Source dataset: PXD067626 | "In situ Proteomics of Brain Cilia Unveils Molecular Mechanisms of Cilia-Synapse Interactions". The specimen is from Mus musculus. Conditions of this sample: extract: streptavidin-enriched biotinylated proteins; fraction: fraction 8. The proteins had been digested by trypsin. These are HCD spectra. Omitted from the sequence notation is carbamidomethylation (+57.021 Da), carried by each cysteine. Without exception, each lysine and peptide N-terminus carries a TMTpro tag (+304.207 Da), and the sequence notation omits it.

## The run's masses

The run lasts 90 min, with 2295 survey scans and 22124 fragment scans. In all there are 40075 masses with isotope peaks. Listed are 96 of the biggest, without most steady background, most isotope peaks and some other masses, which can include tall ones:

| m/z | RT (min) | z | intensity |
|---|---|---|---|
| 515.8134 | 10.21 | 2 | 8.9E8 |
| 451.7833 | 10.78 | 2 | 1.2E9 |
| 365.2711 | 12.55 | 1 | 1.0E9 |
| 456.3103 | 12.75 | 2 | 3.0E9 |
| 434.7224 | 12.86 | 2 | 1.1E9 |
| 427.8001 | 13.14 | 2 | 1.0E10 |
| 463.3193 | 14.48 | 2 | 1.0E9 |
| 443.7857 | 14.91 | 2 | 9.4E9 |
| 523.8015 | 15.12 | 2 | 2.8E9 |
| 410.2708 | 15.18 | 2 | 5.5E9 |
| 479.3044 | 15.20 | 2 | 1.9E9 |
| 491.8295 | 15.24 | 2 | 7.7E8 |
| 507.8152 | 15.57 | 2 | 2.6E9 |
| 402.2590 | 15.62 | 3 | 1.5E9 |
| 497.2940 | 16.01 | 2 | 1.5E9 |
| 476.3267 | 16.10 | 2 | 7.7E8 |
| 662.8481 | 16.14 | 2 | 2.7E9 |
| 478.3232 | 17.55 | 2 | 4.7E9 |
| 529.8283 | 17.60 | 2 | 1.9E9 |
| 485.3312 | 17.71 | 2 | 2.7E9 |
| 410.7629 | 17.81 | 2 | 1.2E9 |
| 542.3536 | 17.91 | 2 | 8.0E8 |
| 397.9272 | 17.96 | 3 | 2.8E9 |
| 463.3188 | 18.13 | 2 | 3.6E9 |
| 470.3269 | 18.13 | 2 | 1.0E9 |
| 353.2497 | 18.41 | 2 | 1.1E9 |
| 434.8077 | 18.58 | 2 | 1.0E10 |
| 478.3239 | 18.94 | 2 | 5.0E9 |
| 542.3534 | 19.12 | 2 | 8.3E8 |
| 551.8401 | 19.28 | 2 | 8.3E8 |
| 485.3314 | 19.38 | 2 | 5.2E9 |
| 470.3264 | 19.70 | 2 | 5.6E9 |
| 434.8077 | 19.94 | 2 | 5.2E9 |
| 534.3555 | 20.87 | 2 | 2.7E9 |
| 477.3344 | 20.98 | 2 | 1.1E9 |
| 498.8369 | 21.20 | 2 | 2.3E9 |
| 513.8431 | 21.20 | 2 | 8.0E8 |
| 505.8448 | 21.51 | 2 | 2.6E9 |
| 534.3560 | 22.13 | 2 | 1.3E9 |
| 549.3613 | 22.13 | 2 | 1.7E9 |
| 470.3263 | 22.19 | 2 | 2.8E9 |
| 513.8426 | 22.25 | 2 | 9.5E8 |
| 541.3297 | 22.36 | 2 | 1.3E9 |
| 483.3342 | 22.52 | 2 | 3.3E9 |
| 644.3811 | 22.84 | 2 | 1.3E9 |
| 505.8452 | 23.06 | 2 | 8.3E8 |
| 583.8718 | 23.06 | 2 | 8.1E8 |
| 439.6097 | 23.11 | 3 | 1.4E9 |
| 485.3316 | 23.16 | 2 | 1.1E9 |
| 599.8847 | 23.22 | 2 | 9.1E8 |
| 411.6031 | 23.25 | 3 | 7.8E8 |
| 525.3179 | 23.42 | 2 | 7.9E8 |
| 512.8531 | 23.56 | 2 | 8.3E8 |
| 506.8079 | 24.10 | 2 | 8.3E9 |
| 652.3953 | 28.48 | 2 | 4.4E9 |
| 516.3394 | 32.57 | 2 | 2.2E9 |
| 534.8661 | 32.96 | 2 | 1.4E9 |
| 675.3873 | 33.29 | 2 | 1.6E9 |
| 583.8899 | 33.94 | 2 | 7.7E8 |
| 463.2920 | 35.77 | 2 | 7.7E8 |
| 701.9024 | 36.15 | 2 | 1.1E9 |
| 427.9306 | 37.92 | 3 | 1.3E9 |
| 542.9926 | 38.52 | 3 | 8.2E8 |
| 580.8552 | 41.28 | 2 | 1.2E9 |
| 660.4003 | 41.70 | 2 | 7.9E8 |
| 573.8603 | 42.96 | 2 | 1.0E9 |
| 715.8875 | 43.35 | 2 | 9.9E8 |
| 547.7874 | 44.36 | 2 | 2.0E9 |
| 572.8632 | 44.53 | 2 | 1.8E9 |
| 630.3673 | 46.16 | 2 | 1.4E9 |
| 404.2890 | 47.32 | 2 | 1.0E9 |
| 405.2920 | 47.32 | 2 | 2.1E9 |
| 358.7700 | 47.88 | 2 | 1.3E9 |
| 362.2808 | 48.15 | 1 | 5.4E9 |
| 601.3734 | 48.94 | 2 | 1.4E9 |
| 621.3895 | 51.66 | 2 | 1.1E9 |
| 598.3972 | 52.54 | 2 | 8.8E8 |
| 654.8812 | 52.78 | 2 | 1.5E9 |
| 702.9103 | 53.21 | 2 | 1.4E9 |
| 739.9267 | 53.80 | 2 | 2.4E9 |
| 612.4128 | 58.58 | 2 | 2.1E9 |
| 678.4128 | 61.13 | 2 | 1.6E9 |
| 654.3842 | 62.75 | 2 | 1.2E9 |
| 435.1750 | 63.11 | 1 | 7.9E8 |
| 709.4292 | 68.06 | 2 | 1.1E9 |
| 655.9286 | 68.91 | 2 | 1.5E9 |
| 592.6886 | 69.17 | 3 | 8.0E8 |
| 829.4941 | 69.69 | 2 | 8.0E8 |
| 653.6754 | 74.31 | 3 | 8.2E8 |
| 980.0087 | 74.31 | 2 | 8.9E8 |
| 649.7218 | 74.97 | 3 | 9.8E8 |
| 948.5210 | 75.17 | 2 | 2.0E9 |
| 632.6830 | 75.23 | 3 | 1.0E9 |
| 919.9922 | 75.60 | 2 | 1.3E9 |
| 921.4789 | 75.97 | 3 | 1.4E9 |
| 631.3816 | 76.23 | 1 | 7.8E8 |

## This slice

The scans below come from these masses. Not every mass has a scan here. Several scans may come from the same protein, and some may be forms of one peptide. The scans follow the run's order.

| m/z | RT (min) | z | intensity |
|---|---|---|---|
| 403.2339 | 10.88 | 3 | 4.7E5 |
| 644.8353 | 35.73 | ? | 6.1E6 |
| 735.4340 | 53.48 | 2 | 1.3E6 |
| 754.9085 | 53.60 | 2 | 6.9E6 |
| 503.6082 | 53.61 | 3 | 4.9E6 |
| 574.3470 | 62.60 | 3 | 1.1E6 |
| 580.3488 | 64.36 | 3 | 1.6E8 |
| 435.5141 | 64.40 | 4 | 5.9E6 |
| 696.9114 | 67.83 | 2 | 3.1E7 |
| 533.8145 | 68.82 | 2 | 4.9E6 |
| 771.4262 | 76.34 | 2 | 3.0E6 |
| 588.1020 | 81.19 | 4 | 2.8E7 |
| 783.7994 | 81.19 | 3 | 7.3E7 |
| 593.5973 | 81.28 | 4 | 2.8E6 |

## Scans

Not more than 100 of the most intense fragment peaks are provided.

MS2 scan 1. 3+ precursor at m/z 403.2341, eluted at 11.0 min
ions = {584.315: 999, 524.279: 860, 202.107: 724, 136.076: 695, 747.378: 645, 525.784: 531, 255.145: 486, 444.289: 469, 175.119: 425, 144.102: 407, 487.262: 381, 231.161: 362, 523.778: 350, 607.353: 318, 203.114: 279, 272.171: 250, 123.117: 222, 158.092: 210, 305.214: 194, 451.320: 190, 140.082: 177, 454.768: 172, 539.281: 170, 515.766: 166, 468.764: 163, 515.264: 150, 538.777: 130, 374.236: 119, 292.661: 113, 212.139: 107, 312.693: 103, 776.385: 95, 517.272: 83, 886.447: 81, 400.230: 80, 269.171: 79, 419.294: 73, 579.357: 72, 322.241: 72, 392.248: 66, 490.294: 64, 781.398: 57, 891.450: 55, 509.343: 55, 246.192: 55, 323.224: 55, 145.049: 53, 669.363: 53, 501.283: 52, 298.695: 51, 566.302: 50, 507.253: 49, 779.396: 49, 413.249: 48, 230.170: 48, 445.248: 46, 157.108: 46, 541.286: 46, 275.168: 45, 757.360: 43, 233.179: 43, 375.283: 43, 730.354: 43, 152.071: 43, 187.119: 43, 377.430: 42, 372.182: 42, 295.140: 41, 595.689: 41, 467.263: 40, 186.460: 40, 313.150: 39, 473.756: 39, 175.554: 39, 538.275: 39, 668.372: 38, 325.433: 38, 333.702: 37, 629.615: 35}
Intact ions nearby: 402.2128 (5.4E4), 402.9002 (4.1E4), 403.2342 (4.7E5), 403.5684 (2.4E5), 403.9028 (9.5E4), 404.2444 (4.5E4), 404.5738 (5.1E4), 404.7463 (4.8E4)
Best candidate: RYPSQPR
How sure: high
Protein: Alpha-N-acetylglucosaminidase (Naglu, O88325)
Ions assigned: y1 175.119 | y2 272.171 | y3 400.230 | y4 487.262 | y5 584.315 | y5²⁺ 292.661 | y6 747.378 | b1²⁺ 231.161 | b2²⁺ 312.693 | b5²⁺ 468.764 | y1-H2O 157.108 | y1-NH3 158.092 | y2-NH3 255.145 | y5-H2O 566.302 | y6-NH3 730.354 | b2-NH3 607.353 | internal PSQ-H2O 295.140 | internal PSQ 313.150 | Y immonium 136.076 | cleaved tag 305.214

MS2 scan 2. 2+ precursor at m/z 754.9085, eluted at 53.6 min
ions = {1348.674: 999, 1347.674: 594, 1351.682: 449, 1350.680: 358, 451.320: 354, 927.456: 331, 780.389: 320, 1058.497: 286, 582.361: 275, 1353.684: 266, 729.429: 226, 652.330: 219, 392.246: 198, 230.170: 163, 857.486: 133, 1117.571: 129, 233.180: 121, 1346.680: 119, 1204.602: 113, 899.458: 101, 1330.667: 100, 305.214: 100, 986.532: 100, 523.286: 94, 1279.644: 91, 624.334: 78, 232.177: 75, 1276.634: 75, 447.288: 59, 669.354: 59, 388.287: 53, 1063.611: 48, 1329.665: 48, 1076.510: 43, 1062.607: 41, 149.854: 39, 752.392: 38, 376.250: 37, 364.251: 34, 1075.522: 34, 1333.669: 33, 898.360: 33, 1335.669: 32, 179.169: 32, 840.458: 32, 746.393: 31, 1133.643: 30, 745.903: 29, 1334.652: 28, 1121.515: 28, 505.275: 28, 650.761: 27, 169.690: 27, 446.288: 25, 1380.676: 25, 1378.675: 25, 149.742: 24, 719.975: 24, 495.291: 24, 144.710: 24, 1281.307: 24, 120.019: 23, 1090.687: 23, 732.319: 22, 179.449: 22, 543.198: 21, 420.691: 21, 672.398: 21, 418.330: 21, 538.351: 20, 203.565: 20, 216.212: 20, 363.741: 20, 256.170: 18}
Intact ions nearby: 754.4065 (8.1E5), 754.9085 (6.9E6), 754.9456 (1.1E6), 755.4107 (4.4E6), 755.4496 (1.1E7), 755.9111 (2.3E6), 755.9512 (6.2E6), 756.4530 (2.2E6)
Best candidate: SMEQFMK
How sure: high
Protein: RasGAP-activating-like protein 1 (Rasal1, Q9Z268)
Ions assigned: y1 451.320 | y2 582.361 | y3 729.429 | y4 857.486 | y5 986.532 | y6 1117.571 | b1 392.246 | b2 523.286 | b3 652.330 | b4 780.389 | b5 927.456 | b6 1058.497 | y4-NH3 840.458 | b2-H2O 505.275 | a1 364.251 | a2 495.291 | a3 624.334 | a4 752.392 | a5 899.458 | parent-H2O²⁺ 745.903 | parent-NH3²⁺ 746.393 | cleaved tag 305.214

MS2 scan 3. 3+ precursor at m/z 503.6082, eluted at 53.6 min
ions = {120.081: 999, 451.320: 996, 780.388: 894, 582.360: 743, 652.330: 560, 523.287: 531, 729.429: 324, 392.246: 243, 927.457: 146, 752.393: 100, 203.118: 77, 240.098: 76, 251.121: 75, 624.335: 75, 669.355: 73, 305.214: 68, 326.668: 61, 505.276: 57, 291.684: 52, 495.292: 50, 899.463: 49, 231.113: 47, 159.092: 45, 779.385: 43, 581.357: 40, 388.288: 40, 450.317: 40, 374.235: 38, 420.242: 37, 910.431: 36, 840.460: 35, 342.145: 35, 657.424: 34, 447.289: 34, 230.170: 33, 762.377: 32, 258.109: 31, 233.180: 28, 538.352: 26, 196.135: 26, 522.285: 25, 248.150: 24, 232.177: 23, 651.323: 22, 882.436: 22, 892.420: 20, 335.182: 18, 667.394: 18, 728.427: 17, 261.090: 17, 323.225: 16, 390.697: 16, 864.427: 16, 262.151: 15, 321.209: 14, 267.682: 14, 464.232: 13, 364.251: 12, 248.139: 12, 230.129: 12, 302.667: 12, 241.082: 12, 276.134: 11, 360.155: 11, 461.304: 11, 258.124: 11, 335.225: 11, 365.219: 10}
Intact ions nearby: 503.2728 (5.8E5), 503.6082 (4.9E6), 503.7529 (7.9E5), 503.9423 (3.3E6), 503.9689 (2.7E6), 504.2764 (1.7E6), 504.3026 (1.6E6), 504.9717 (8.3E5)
Same neutral mass as scan 2, at another charge and at about the same time. Recurring here: that scan's b1, b2, b3, b4, b5, y1, y2 and y3.
Best candidate: SMEQFMK
How sure: high
Protein: RasGAP-activating-like protein 1 (Rasal1, Q9Z268)
Ions assigned: y1 451.320 | y2 582.360 | y2²⁺ 291.684 | y3 729.429 | y3²⁺ 365.219 | b1 392.246 | b2 523.287 | b3 652.330 | b4 780.388 | b5 927.457 | y4-NH3 840.460 | b2-H2O 505.276 | b4-H2O 762.377 | b5-NH3 910.431 | a1 364.251 | a2 495.292 | a3 624.335 | a4 752.393 | a5 899.463 | internal EQ-H2O 240.098 | internal QF-CO 248.139 | internal EQ 258.109 | internal ME 261.090 | internal QF 276.134 | F immonium 120.081 | cleaved tag 305.214

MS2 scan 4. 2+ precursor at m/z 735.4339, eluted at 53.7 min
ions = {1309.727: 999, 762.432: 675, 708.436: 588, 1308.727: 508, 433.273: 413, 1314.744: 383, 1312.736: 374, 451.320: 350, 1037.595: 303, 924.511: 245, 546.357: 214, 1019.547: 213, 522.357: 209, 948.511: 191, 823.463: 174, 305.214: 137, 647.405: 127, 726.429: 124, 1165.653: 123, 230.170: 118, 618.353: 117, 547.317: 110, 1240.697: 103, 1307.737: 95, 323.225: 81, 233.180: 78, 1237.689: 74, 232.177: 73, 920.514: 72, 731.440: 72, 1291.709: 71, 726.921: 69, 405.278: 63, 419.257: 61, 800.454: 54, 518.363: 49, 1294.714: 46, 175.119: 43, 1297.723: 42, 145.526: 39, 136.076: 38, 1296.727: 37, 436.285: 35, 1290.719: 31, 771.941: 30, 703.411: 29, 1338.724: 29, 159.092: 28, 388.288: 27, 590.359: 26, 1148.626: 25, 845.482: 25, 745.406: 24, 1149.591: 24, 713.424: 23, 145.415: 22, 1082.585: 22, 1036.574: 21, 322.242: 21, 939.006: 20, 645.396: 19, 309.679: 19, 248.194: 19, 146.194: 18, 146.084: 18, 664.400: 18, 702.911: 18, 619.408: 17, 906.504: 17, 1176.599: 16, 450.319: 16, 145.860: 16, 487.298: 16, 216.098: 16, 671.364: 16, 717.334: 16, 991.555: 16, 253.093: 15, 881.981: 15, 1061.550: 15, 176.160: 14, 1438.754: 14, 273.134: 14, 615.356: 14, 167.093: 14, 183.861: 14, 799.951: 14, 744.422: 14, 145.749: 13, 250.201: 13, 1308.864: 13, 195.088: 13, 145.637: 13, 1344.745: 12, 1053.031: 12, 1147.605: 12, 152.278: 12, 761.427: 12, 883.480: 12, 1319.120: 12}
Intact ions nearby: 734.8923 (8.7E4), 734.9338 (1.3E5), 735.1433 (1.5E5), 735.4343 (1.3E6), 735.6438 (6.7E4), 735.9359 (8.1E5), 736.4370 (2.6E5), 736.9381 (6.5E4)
Best candidate: QLTDWAK
How sure: high
Protein: Protein kinase C and casein kinase substrate in neurons protein 1 (Pacsin1, Q61644)
Ions assigned: y1 451.320 | y2 522.357 | y3 708.436 | y4 823.463 | y5 924.511 | y6 1037.595 | b1 433.273 | b2 546.357 | b3 647.405 | b4 762.432 | b5 948.511 | b6 1019.547 | y5-H2O 906.504 | b4-H2O 744.422 | b4-NH3 745.406 | a1 405.278 | a2 518.363 | a3 619.408 | a5 920.514 | a6 991.555 | parent-H2O²⁺ 726.429 | parent-NH3²⁺ 726.921 | W immonium 159.092 | cleaved tag 305.214

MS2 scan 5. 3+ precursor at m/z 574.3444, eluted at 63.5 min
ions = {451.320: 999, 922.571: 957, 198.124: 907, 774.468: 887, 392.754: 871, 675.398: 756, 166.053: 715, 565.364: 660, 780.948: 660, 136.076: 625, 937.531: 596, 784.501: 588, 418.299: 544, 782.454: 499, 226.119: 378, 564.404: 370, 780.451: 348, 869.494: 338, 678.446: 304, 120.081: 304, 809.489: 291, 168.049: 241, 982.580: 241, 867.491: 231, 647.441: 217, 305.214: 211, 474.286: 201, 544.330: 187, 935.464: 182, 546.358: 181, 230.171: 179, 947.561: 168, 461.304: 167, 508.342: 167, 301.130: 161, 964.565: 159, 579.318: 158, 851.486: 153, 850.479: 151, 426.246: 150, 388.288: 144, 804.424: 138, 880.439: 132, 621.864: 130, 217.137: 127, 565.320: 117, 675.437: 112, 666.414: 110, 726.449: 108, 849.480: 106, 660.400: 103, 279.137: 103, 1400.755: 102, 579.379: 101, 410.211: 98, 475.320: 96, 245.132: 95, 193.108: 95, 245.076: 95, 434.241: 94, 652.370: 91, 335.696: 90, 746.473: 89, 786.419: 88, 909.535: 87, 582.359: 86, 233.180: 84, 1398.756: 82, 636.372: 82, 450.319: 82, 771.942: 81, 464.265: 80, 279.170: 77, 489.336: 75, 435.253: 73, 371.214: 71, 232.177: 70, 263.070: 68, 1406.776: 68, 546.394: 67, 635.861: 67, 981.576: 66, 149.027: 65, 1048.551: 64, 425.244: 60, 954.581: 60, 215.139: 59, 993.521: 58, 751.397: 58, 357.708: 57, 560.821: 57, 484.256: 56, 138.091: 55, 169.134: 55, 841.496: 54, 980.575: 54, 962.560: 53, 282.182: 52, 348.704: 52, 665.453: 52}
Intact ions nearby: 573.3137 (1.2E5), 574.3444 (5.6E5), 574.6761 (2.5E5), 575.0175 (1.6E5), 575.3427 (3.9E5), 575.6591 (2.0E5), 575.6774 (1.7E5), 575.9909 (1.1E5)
Best candidate: LGAEVYHT(-18.01)LK
How sure: fairly high
Protein: Gamma-enolase (Eno2, P17183)
Ions assigned: y1 451.320 | y2 564.404 | y3 647.441 | y4 784.501 | y4²⁺ 392.754 | y5 947.561 | y5²⁺ 474.286 | y9²⁺ 652.370 | b1 418.299 | b2 475.320 | b3 546.358 | b4 675.398 | b5 774.468 | b6 937.531 | b8²⁺ 579.318 | b9²⁺ 635.861 | y2-H2O 546.394 | a5 746.473 | a6 909.535 | Y immonium 136.076 | cleaved tag 305.214

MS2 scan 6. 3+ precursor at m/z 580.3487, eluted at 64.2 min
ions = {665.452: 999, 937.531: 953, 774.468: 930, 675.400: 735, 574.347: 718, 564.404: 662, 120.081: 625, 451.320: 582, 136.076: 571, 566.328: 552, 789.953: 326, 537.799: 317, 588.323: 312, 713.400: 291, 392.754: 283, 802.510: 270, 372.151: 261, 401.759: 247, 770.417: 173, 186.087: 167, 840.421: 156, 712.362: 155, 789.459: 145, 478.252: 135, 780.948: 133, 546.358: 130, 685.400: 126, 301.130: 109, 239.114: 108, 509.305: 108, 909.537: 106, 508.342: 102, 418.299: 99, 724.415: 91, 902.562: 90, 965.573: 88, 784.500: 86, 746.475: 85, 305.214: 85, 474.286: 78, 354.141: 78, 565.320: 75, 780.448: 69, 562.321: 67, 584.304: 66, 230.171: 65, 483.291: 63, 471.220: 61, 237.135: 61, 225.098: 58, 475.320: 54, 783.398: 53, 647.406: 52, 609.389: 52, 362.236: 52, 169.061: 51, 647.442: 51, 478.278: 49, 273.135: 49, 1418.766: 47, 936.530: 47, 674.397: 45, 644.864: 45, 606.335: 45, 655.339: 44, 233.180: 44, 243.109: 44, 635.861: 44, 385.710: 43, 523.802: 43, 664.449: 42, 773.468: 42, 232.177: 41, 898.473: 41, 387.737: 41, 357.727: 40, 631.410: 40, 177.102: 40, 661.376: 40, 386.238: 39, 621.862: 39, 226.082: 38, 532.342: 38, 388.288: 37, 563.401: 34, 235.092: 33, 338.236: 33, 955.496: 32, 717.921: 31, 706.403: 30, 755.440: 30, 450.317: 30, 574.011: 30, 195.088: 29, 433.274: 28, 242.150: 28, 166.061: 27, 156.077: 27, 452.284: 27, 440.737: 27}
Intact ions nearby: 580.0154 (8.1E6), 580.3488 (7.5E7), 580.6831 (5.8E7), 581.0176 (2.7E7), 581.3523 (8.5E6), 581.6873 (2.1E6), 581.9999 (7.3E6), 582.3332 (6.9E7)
Against scan 5, the neutral mass is about 18.01 Da heavier. Recurring here: scan 5's b1, b2, b3, b4, b5, b6, y1 and y2. Shifted by that mass, divided by the ion's charge: scan 5's b8²⁺ to 588.323, b9²⁺ to 644.864, y3 to 665.452, y4 to 802.510, y4²⁺ to 401.759.
Best candidate: LGAEVYHTLK
How sure: high
Protein: Gamma-enolase (Eno2, P17183)
Ions assigned: y1 451.320 | y2 564.404 | y3 665.452 | y4 802.510 | y4²⁺ 401.759 | y5 965.573 | y5²⁺ 483.291 | y9²⁺ 661.376 | b1 418.299 | b2 475.320 | b3 546.358 | b4 675.400 | b5 774.468 | b6 937.531 | b7²⁺ 537.799 | b8²⁺ 588.323 | b9²⁺ 644.864 | y3-H2O 647.442 | y4-H2O 784.500 | y4-H2O²⁺ 392.754 | y5-H2O²⁺ 474.286 | b9-H2O²⁺ 635.861 | a4 647.406 | a5 746.475 | a6 909.537 | parent-H2O³⁺ 574.347 | internal HT 239.114 | internal YH-CO 273.135 | internal YH 301.130 | Y immonium 136.076 | cleaved tag 305.214

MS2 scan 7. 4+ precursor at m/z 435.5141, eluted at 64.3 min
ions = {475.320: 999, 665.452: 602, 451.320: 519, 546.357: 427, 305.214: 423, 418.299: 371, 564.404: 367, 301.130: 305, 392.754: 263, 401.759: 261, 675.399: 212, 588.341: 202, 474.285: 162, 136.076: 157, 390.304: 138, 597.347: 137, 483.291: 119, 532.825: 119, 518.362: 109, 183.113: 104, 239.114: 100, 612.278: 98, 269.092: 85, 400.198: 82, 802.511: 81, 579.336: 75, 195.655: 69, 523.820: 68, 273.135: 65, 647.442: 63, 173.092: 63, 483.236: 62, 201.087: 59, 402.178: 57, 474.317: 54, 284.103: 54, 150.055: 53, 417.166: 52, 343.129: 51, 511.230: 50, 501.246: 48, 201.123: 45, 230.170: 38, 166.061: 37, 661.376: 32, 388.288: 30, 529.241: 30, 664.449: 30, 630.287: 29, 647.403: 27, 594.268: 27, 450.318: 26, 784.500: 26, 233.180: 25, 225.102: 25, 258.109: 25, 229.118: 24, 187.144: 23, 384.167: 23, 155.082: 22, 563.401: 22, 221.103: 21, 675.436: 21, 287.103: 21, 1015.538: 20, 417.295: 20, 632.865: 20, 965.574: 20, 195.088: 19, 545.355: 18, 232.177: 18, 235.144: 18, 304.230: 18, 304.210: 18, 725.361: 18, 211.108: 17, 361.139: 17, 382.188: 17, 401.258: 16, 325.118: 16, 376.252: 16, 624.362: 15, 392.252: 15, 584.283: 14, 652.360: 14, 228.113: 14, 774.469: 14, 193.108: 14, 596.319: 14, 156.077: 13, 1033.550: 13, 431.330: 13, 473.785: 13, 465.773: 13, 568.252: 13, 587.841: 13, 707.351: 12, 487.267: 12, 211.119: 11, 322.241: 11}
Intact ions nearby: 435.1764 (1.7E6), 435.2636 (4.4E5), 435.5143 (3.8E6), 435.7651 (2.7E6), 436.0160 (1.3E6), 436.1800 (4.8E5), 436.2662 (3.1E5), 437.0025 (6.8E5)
The same neutral mass as scan 6, at another charge and at about the same time. The peaks in common include scan 6's y1, y2, y3, y4, y4²⁺, y5, y5²⁺ and y9²⁺.
Best candidate: LGAEVYHTLK
How sure: high
Protein: Gamma-enolase (Eno2, P17183)
Ions assigned: y1 451.320 | y2 564.404 | y3 665.452 | y4 802.511 | y4²⁺ 401.759 | y5 965.574 | y5²⁺ 483.291 | y6²⁺ 532.825 | y7²⁺ 597.347 | y8²⁺ 632.865 | y9²⁺ 661.376 | b1 418.299 | b2 475.320 | b3 546.357 | b4 675.399 | b5 774.469 | y3-H2O 647.442 | y4-H2O 784.500 | y4-H2O²⁺ 392.754 | y5-H2O²⁺ 474.285 | y6-H2O²⁺ 523.820 | y7-H2O²⁺ 588.341 | a1 390.304 | a3 518.362 | a4 647.403 | internal AE-CO 173.092 | internal AE 201.087 | internal EV-CO 201.123 | internal EV-H2O 211.108 | internal HT-CO 211.119 | internal HT-H2O 221.103 | internal EV 229.118 | internal HT 239.114 | internal GAE 258.109 | internal YH-CO 273.135 | internal YH 301.130 | internal YHT-H2O 384.167 | internal VYH 400.198 | internal YHT 402.178 | internal VYHT 501.246 | internal EVYH 529.241 | Y immonium 136.076 | cleaved tag 305.214

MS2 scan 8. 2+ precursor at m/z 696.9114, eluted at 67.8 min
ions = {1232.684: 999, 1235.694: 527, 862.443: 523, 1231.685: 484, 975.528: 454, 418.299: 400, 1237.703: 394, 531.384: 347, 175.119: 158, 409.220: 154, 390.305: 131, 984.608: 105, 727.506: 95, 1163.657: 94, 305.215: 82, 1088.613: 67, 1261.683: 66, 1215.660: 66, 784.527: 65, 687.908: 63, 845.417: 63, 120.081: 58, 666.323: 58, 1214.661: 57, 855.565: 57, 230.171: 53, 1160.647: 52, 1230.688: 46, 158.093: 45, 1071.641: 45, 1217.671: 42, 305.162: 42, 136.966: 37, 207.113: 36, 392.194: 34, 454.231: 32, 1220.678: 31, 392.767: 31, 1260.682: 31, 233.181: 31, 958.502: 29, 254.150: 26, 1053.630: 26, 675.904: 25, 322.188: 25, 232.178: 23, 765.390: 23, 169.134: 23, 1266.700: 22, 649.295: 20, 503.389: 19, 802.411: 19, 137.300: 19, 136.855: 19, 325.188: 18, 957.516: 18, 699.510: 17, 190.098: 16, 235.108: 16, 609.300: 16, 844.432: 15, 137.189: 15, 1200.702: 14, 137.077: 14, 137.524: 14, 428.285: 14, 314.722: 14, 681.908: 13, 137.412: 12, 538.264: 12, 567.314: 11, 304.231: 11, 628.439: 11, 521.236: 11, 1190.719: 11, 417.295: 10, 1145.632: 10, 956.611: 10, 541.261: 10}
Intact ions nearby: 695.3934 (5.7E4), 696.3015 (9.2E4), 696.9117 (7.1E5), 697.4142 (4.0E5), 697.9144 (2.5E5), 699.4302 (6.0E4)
Best candidate: ILPVGAESFR
How sure: high
Protein: Gamma-enolase (Eno2, P17183)
Ions assigned: y1 175.119 | y2 322.188 | y3 409.220 | y4 538.264 | y5 609.300 | y6 666.323 | y7 765.390 | y8 862.443 | y9 975.528 | b1 418.299 | b2 531.384 | b3 628.439 | b4 727.506 | b5 784.527 | b6 855.565 | b7 984.608 | b8 1071.641 | y1-NH3 158.093 | y2-NH3 305.162 | y3-NH3 392.194 | y4-NH3 521.236 | y6-NH3 649.295 | y8-H2O 844.432 | y8-NH3 845.417 | y9-H2O 957.516 | y9-NH3 958.502 | b8-H2O 1053.630 | b9-H2O 1200.702 | a1 390.305 | a2 503.389 | a4 699.510 | a7 956.611 | parent-H2O²⁺ 687.908 | internal SF-CO 207.113 | internal SF 235.108 | internal PVG 254.150 | internal PVGA 325.188 | internal PVGAE 454.231 | internal PVGAES 541.261 | F immonium 120.081 | cleaved tag 305.215

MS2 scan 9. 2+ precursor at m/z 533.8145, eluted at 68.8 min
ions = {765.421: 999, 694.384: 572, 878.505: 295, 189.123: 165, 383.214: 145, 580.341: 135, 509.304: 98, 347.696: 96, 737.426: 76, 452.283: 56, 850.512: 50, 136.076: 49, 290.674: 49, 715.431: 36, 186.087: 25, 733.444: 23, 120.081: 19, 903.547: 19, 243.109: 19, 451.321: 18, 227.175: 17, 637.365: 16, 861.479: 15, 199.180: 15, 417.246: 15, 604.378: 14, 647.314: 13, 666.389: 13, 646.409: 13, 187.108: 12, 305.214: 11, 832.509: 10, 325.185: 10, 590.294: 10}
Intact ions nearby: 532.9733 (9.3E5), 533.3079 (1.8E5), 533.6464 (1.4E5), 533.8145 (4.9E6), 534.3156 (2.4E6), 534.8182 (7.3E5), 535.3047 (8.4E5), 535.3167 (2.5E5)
Best candidate: FGANAILG
How sure: high
Protein: Gamma-enolase (Eno2, P17183) (or a close relative)
Ions assigned: y2 189.123 | b1 452.283 | b2 509.304 | b3 580.341 | b4 694.384 | b5 765.421 | b6 878.505 | b6-NH3 861.479 | a4 666.389 | a5 737.426 | a6 850.512 | internal AN 186.087 | internal IL-CO 199.180 | internal IL 227.175 | internal GAN 243.109 | F immonium 120.081 | cleaved tag 305.214

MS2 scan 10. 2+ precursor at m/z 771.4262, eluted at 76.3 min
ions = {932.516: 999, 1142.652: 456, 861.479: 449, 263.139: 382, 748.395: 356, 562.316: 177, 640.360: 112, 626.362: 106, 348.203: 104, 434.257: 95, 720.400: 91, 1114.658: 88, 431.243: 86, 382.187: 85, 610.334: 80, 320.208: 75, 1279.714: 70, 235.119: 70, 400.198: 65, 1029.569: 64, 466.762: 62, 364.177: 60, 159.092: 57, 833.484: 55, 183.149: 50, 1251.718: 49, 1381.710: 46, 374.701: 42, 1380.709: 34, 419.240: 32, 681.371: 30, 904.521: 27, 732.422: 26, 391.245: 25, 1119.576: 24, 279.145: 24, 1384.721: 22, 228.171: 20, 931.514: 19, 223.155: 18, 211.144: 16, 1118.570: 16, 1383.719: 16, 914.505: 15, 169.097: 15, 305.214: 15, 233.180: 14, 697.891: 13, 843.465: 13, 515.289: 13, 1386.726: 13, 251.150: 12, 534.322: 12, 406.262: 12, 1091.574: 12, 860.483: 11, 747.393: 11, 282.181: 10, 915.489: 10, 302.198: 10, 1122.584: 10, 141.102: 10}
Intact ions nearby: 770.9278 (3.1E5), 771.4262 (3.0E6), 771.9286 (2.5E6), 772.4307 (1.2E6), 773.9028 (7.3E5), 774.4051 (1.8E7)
Best candidate: EQWLAPLHPF
How sure: high
Protein: RasGAP-activating-like protein 1 (Rasal1, Q9Z268)
Ions assigned: y2 263.139 | y3 400.198 | y5 610.334 | y6 681.371 | b1 434.257 | b2 562.316 | b3 748.395 | b4 861.479 | b5 932.516 | b6 1029.569 | b7 1142.652 | b8 1279.714 | b8²⁺ 640.360 | y3-H2O 382.187 | y9-NH3 1091.574 | b4-H2O 843.465 | b5-H2O 914.505 | b5-NH3 915.489 | a1 406.262 | a2 534.322 | a3 720.400 | a4 833.484 | a5 904.521 | a7 1114.658 | a8 1251.718 | internal AP-CO 141.102 | internal AP 169.097 | internal PL-CO 183.149 | internal PL 211.144 | internal LH-CO 223.155 | internal HP 235.119 | internal LH 251.150 | internal LAP 282.181 | internal PLH 348.203 | internal APLH 419.240 | W immonium 159.092 | cleaved tag 305.214

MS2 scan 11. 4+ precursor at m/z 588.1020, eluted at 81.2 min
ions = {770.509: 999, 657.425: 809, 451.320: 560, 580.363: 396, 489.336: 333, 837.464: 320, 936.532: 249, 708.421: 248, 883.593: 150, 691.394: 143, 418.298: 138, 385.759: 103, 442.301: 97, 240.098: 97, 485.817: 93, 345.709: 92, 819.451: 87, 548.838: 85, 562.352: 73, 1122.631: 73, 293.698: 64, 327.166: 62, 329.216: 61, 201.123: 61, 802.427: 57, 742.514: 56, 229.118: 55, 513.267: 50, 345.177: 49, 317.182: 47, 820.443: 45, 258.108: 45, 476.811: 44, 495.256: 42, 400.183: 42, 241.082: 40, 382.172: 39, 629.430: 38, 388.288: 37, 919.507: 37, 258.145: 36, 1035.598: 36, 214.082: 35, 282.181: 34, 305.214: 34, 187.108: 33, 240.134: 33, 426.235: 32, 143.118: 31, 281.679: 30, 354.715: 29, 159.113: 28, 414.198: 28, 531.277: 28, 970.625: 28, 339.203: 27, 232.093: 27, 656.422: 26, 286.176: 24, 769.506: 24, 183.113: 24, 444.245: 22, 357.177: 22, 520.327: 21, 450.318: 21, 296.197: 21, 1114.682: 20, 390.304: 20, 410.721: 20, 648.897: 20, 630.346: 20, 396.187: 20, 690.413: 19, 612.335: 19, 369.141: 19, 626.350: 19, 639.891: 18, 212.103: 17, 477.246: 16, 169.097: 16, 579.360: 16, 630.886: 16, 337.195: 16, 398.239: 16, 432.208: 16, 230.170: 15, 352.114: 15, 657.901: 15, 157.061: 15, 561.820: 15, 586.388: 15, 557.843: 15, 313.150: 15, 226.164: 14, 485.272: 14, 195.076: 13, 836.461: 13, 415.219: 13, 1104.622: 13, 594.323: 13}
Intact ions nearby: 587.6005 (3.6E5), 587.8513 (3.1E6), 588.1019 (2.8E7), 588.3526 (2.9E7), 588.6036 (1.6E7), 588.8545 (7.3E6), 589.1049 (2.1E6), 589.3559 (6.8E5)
Best candidate: IAPALISSGISVVEQEK
How sure: high
Protein: Gamma-enolase (Eno2, P17183)
Ions assigned: y1 451.320 | y1²⁺ 226.164 | y2 580.363 | y3 708.421 | y3²⁺ 354.715 | y4 837.464 | y5 936.532 | y6 1035.598 | y7 1122.631 | y7²⁺ 561.820 | b1 418.298 | b2 489.336 | b3 586.388 | b4 657.425 | b5 770.509 | b6 883.593 | b7 970.625 | b9 1114.682 | y2-H2O 562.352 | y2-H2O²⁺ 281.679 | y3-H2O 690.413 | y3-NH3 691.394 | y3-H2O²⁺ 345.709 | y4-H2O 819.451 | y4-NH3 820.443 | y4-NH3²⁺ 410.721 | y5-NH3 919.507 | y7-H2O 1104.622 | a1 390.304 | a4 629.430 | a5 742.514 | internal SV-CO 159.113 | internal AP 169.097 | internal IS-H2O 183.113 | internal SV 187.108 | internal IS 201.123 | internal SSG-H2O 214.082 | internal VE 229.118 | internal SSG 232.093 | internal EQ-H2O 240.098 | internal APA 240.134 | internal EQ 258.108 | internal SGI 258.145 | internal PAL 282.181 | internal SVV 286.176 | internal ISSG 345.177 | internal VEQ 357.177 | internal SVVE 415.219 | cleaved tag 305.214

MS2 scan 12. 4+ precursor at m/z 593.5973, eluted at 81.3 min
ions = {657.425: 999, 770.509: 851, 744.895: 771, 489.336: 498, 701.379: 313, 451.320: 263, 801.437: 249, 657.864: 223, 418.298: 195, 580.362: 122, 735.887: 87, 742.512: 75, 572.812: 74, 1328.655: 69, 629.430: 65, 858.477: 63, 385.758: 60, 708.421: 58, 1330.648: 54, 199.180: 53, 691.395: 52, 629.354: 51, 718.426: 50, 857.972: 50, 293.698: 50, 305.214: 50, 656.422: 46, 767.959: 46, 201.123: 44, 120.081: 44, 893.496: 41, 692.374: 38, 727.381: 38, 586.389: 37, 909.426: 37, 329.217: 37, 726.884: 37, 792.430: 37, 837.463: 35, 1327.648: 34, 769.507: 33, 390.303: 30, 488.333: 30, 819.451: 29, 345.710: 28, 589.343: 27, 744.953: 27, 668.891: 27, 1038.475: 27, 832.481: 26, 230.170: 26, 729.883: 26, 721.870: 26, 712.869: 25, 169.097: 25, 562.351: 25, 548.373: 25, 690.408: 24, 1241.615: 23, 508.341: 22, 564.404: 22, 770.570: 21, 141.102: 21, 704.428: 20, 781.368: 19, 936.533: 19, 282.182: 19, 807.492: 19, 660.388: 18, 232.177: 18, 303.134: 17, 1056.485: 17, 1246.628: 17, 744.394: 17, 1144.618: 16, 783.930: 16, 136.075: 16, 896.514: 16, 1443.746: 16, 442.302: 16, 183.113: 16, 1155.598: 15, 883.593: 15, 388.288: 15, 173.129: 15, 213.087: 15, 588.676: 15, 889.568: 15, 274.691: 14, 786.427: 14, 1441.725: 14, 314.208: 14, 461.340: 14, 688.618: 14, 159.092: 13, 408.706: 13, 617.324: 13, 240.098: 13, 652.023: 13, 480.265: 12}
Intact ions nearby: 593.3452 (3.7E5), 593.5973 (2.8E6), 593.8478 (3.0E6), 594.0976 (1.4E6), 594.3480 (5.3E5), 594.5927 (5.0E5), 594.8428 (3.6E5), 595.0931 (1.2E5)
Best candidate: none found

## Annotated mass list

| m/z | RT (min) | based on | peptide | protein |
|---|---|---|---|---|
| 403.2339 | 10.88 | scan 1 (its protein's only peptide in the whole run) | RYPSQPR | Naglu (rests on one peptide) |
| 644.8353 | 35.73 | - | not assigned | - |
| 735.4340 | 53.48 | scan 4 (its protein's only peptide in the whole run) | QLTDWAK | Pacsin1 (rests on one peptide) |
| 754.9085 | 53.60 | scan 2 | SMEQFMK | Rasal1 |
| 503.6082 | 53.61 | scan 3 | SMEQFMK | Rasal1 |
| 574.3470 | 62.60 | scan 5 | LGAEVYHT(-18.01)LK | Eno2 |
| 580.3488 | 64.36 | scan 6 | LGAEVYHTLK | Eno2 |
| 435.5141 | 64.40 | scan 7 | LGAEVYHTLK | Eno2 |
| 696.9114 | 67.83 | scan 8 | ILPVGAESFR | Eno2 |
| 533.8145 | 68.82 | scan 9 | FGANAILG | Eno2 (or a close relative) |
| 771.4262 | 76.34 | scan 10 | EQWLAPLHPF | Rasal1 |
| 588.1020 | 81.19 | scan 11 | IAPALISSGISVVEQEK | Eno2 |
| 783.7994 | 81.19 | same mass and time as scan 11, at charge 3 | IAPALISSGISVVEQEK | Eno2 |
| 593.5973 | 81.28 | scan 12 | not assigned | - |

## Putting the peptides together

- Scans 2, 3 and 10: 2 peptides of RasGAP-activating-like protein 1 (Rasal1, Q9Z268). These scans cover residues 349-355 and 520-529 of its 799 residues.
- Scans 5, 6, 7, 8, 9 and 11: 4 peptides of Gamma-enolase (Eno2, P17183). These scans cover residues 73-89, 106-113, 170-179 and 184-193 of its 434 residues. 1 of the peptides could also come from a close relative.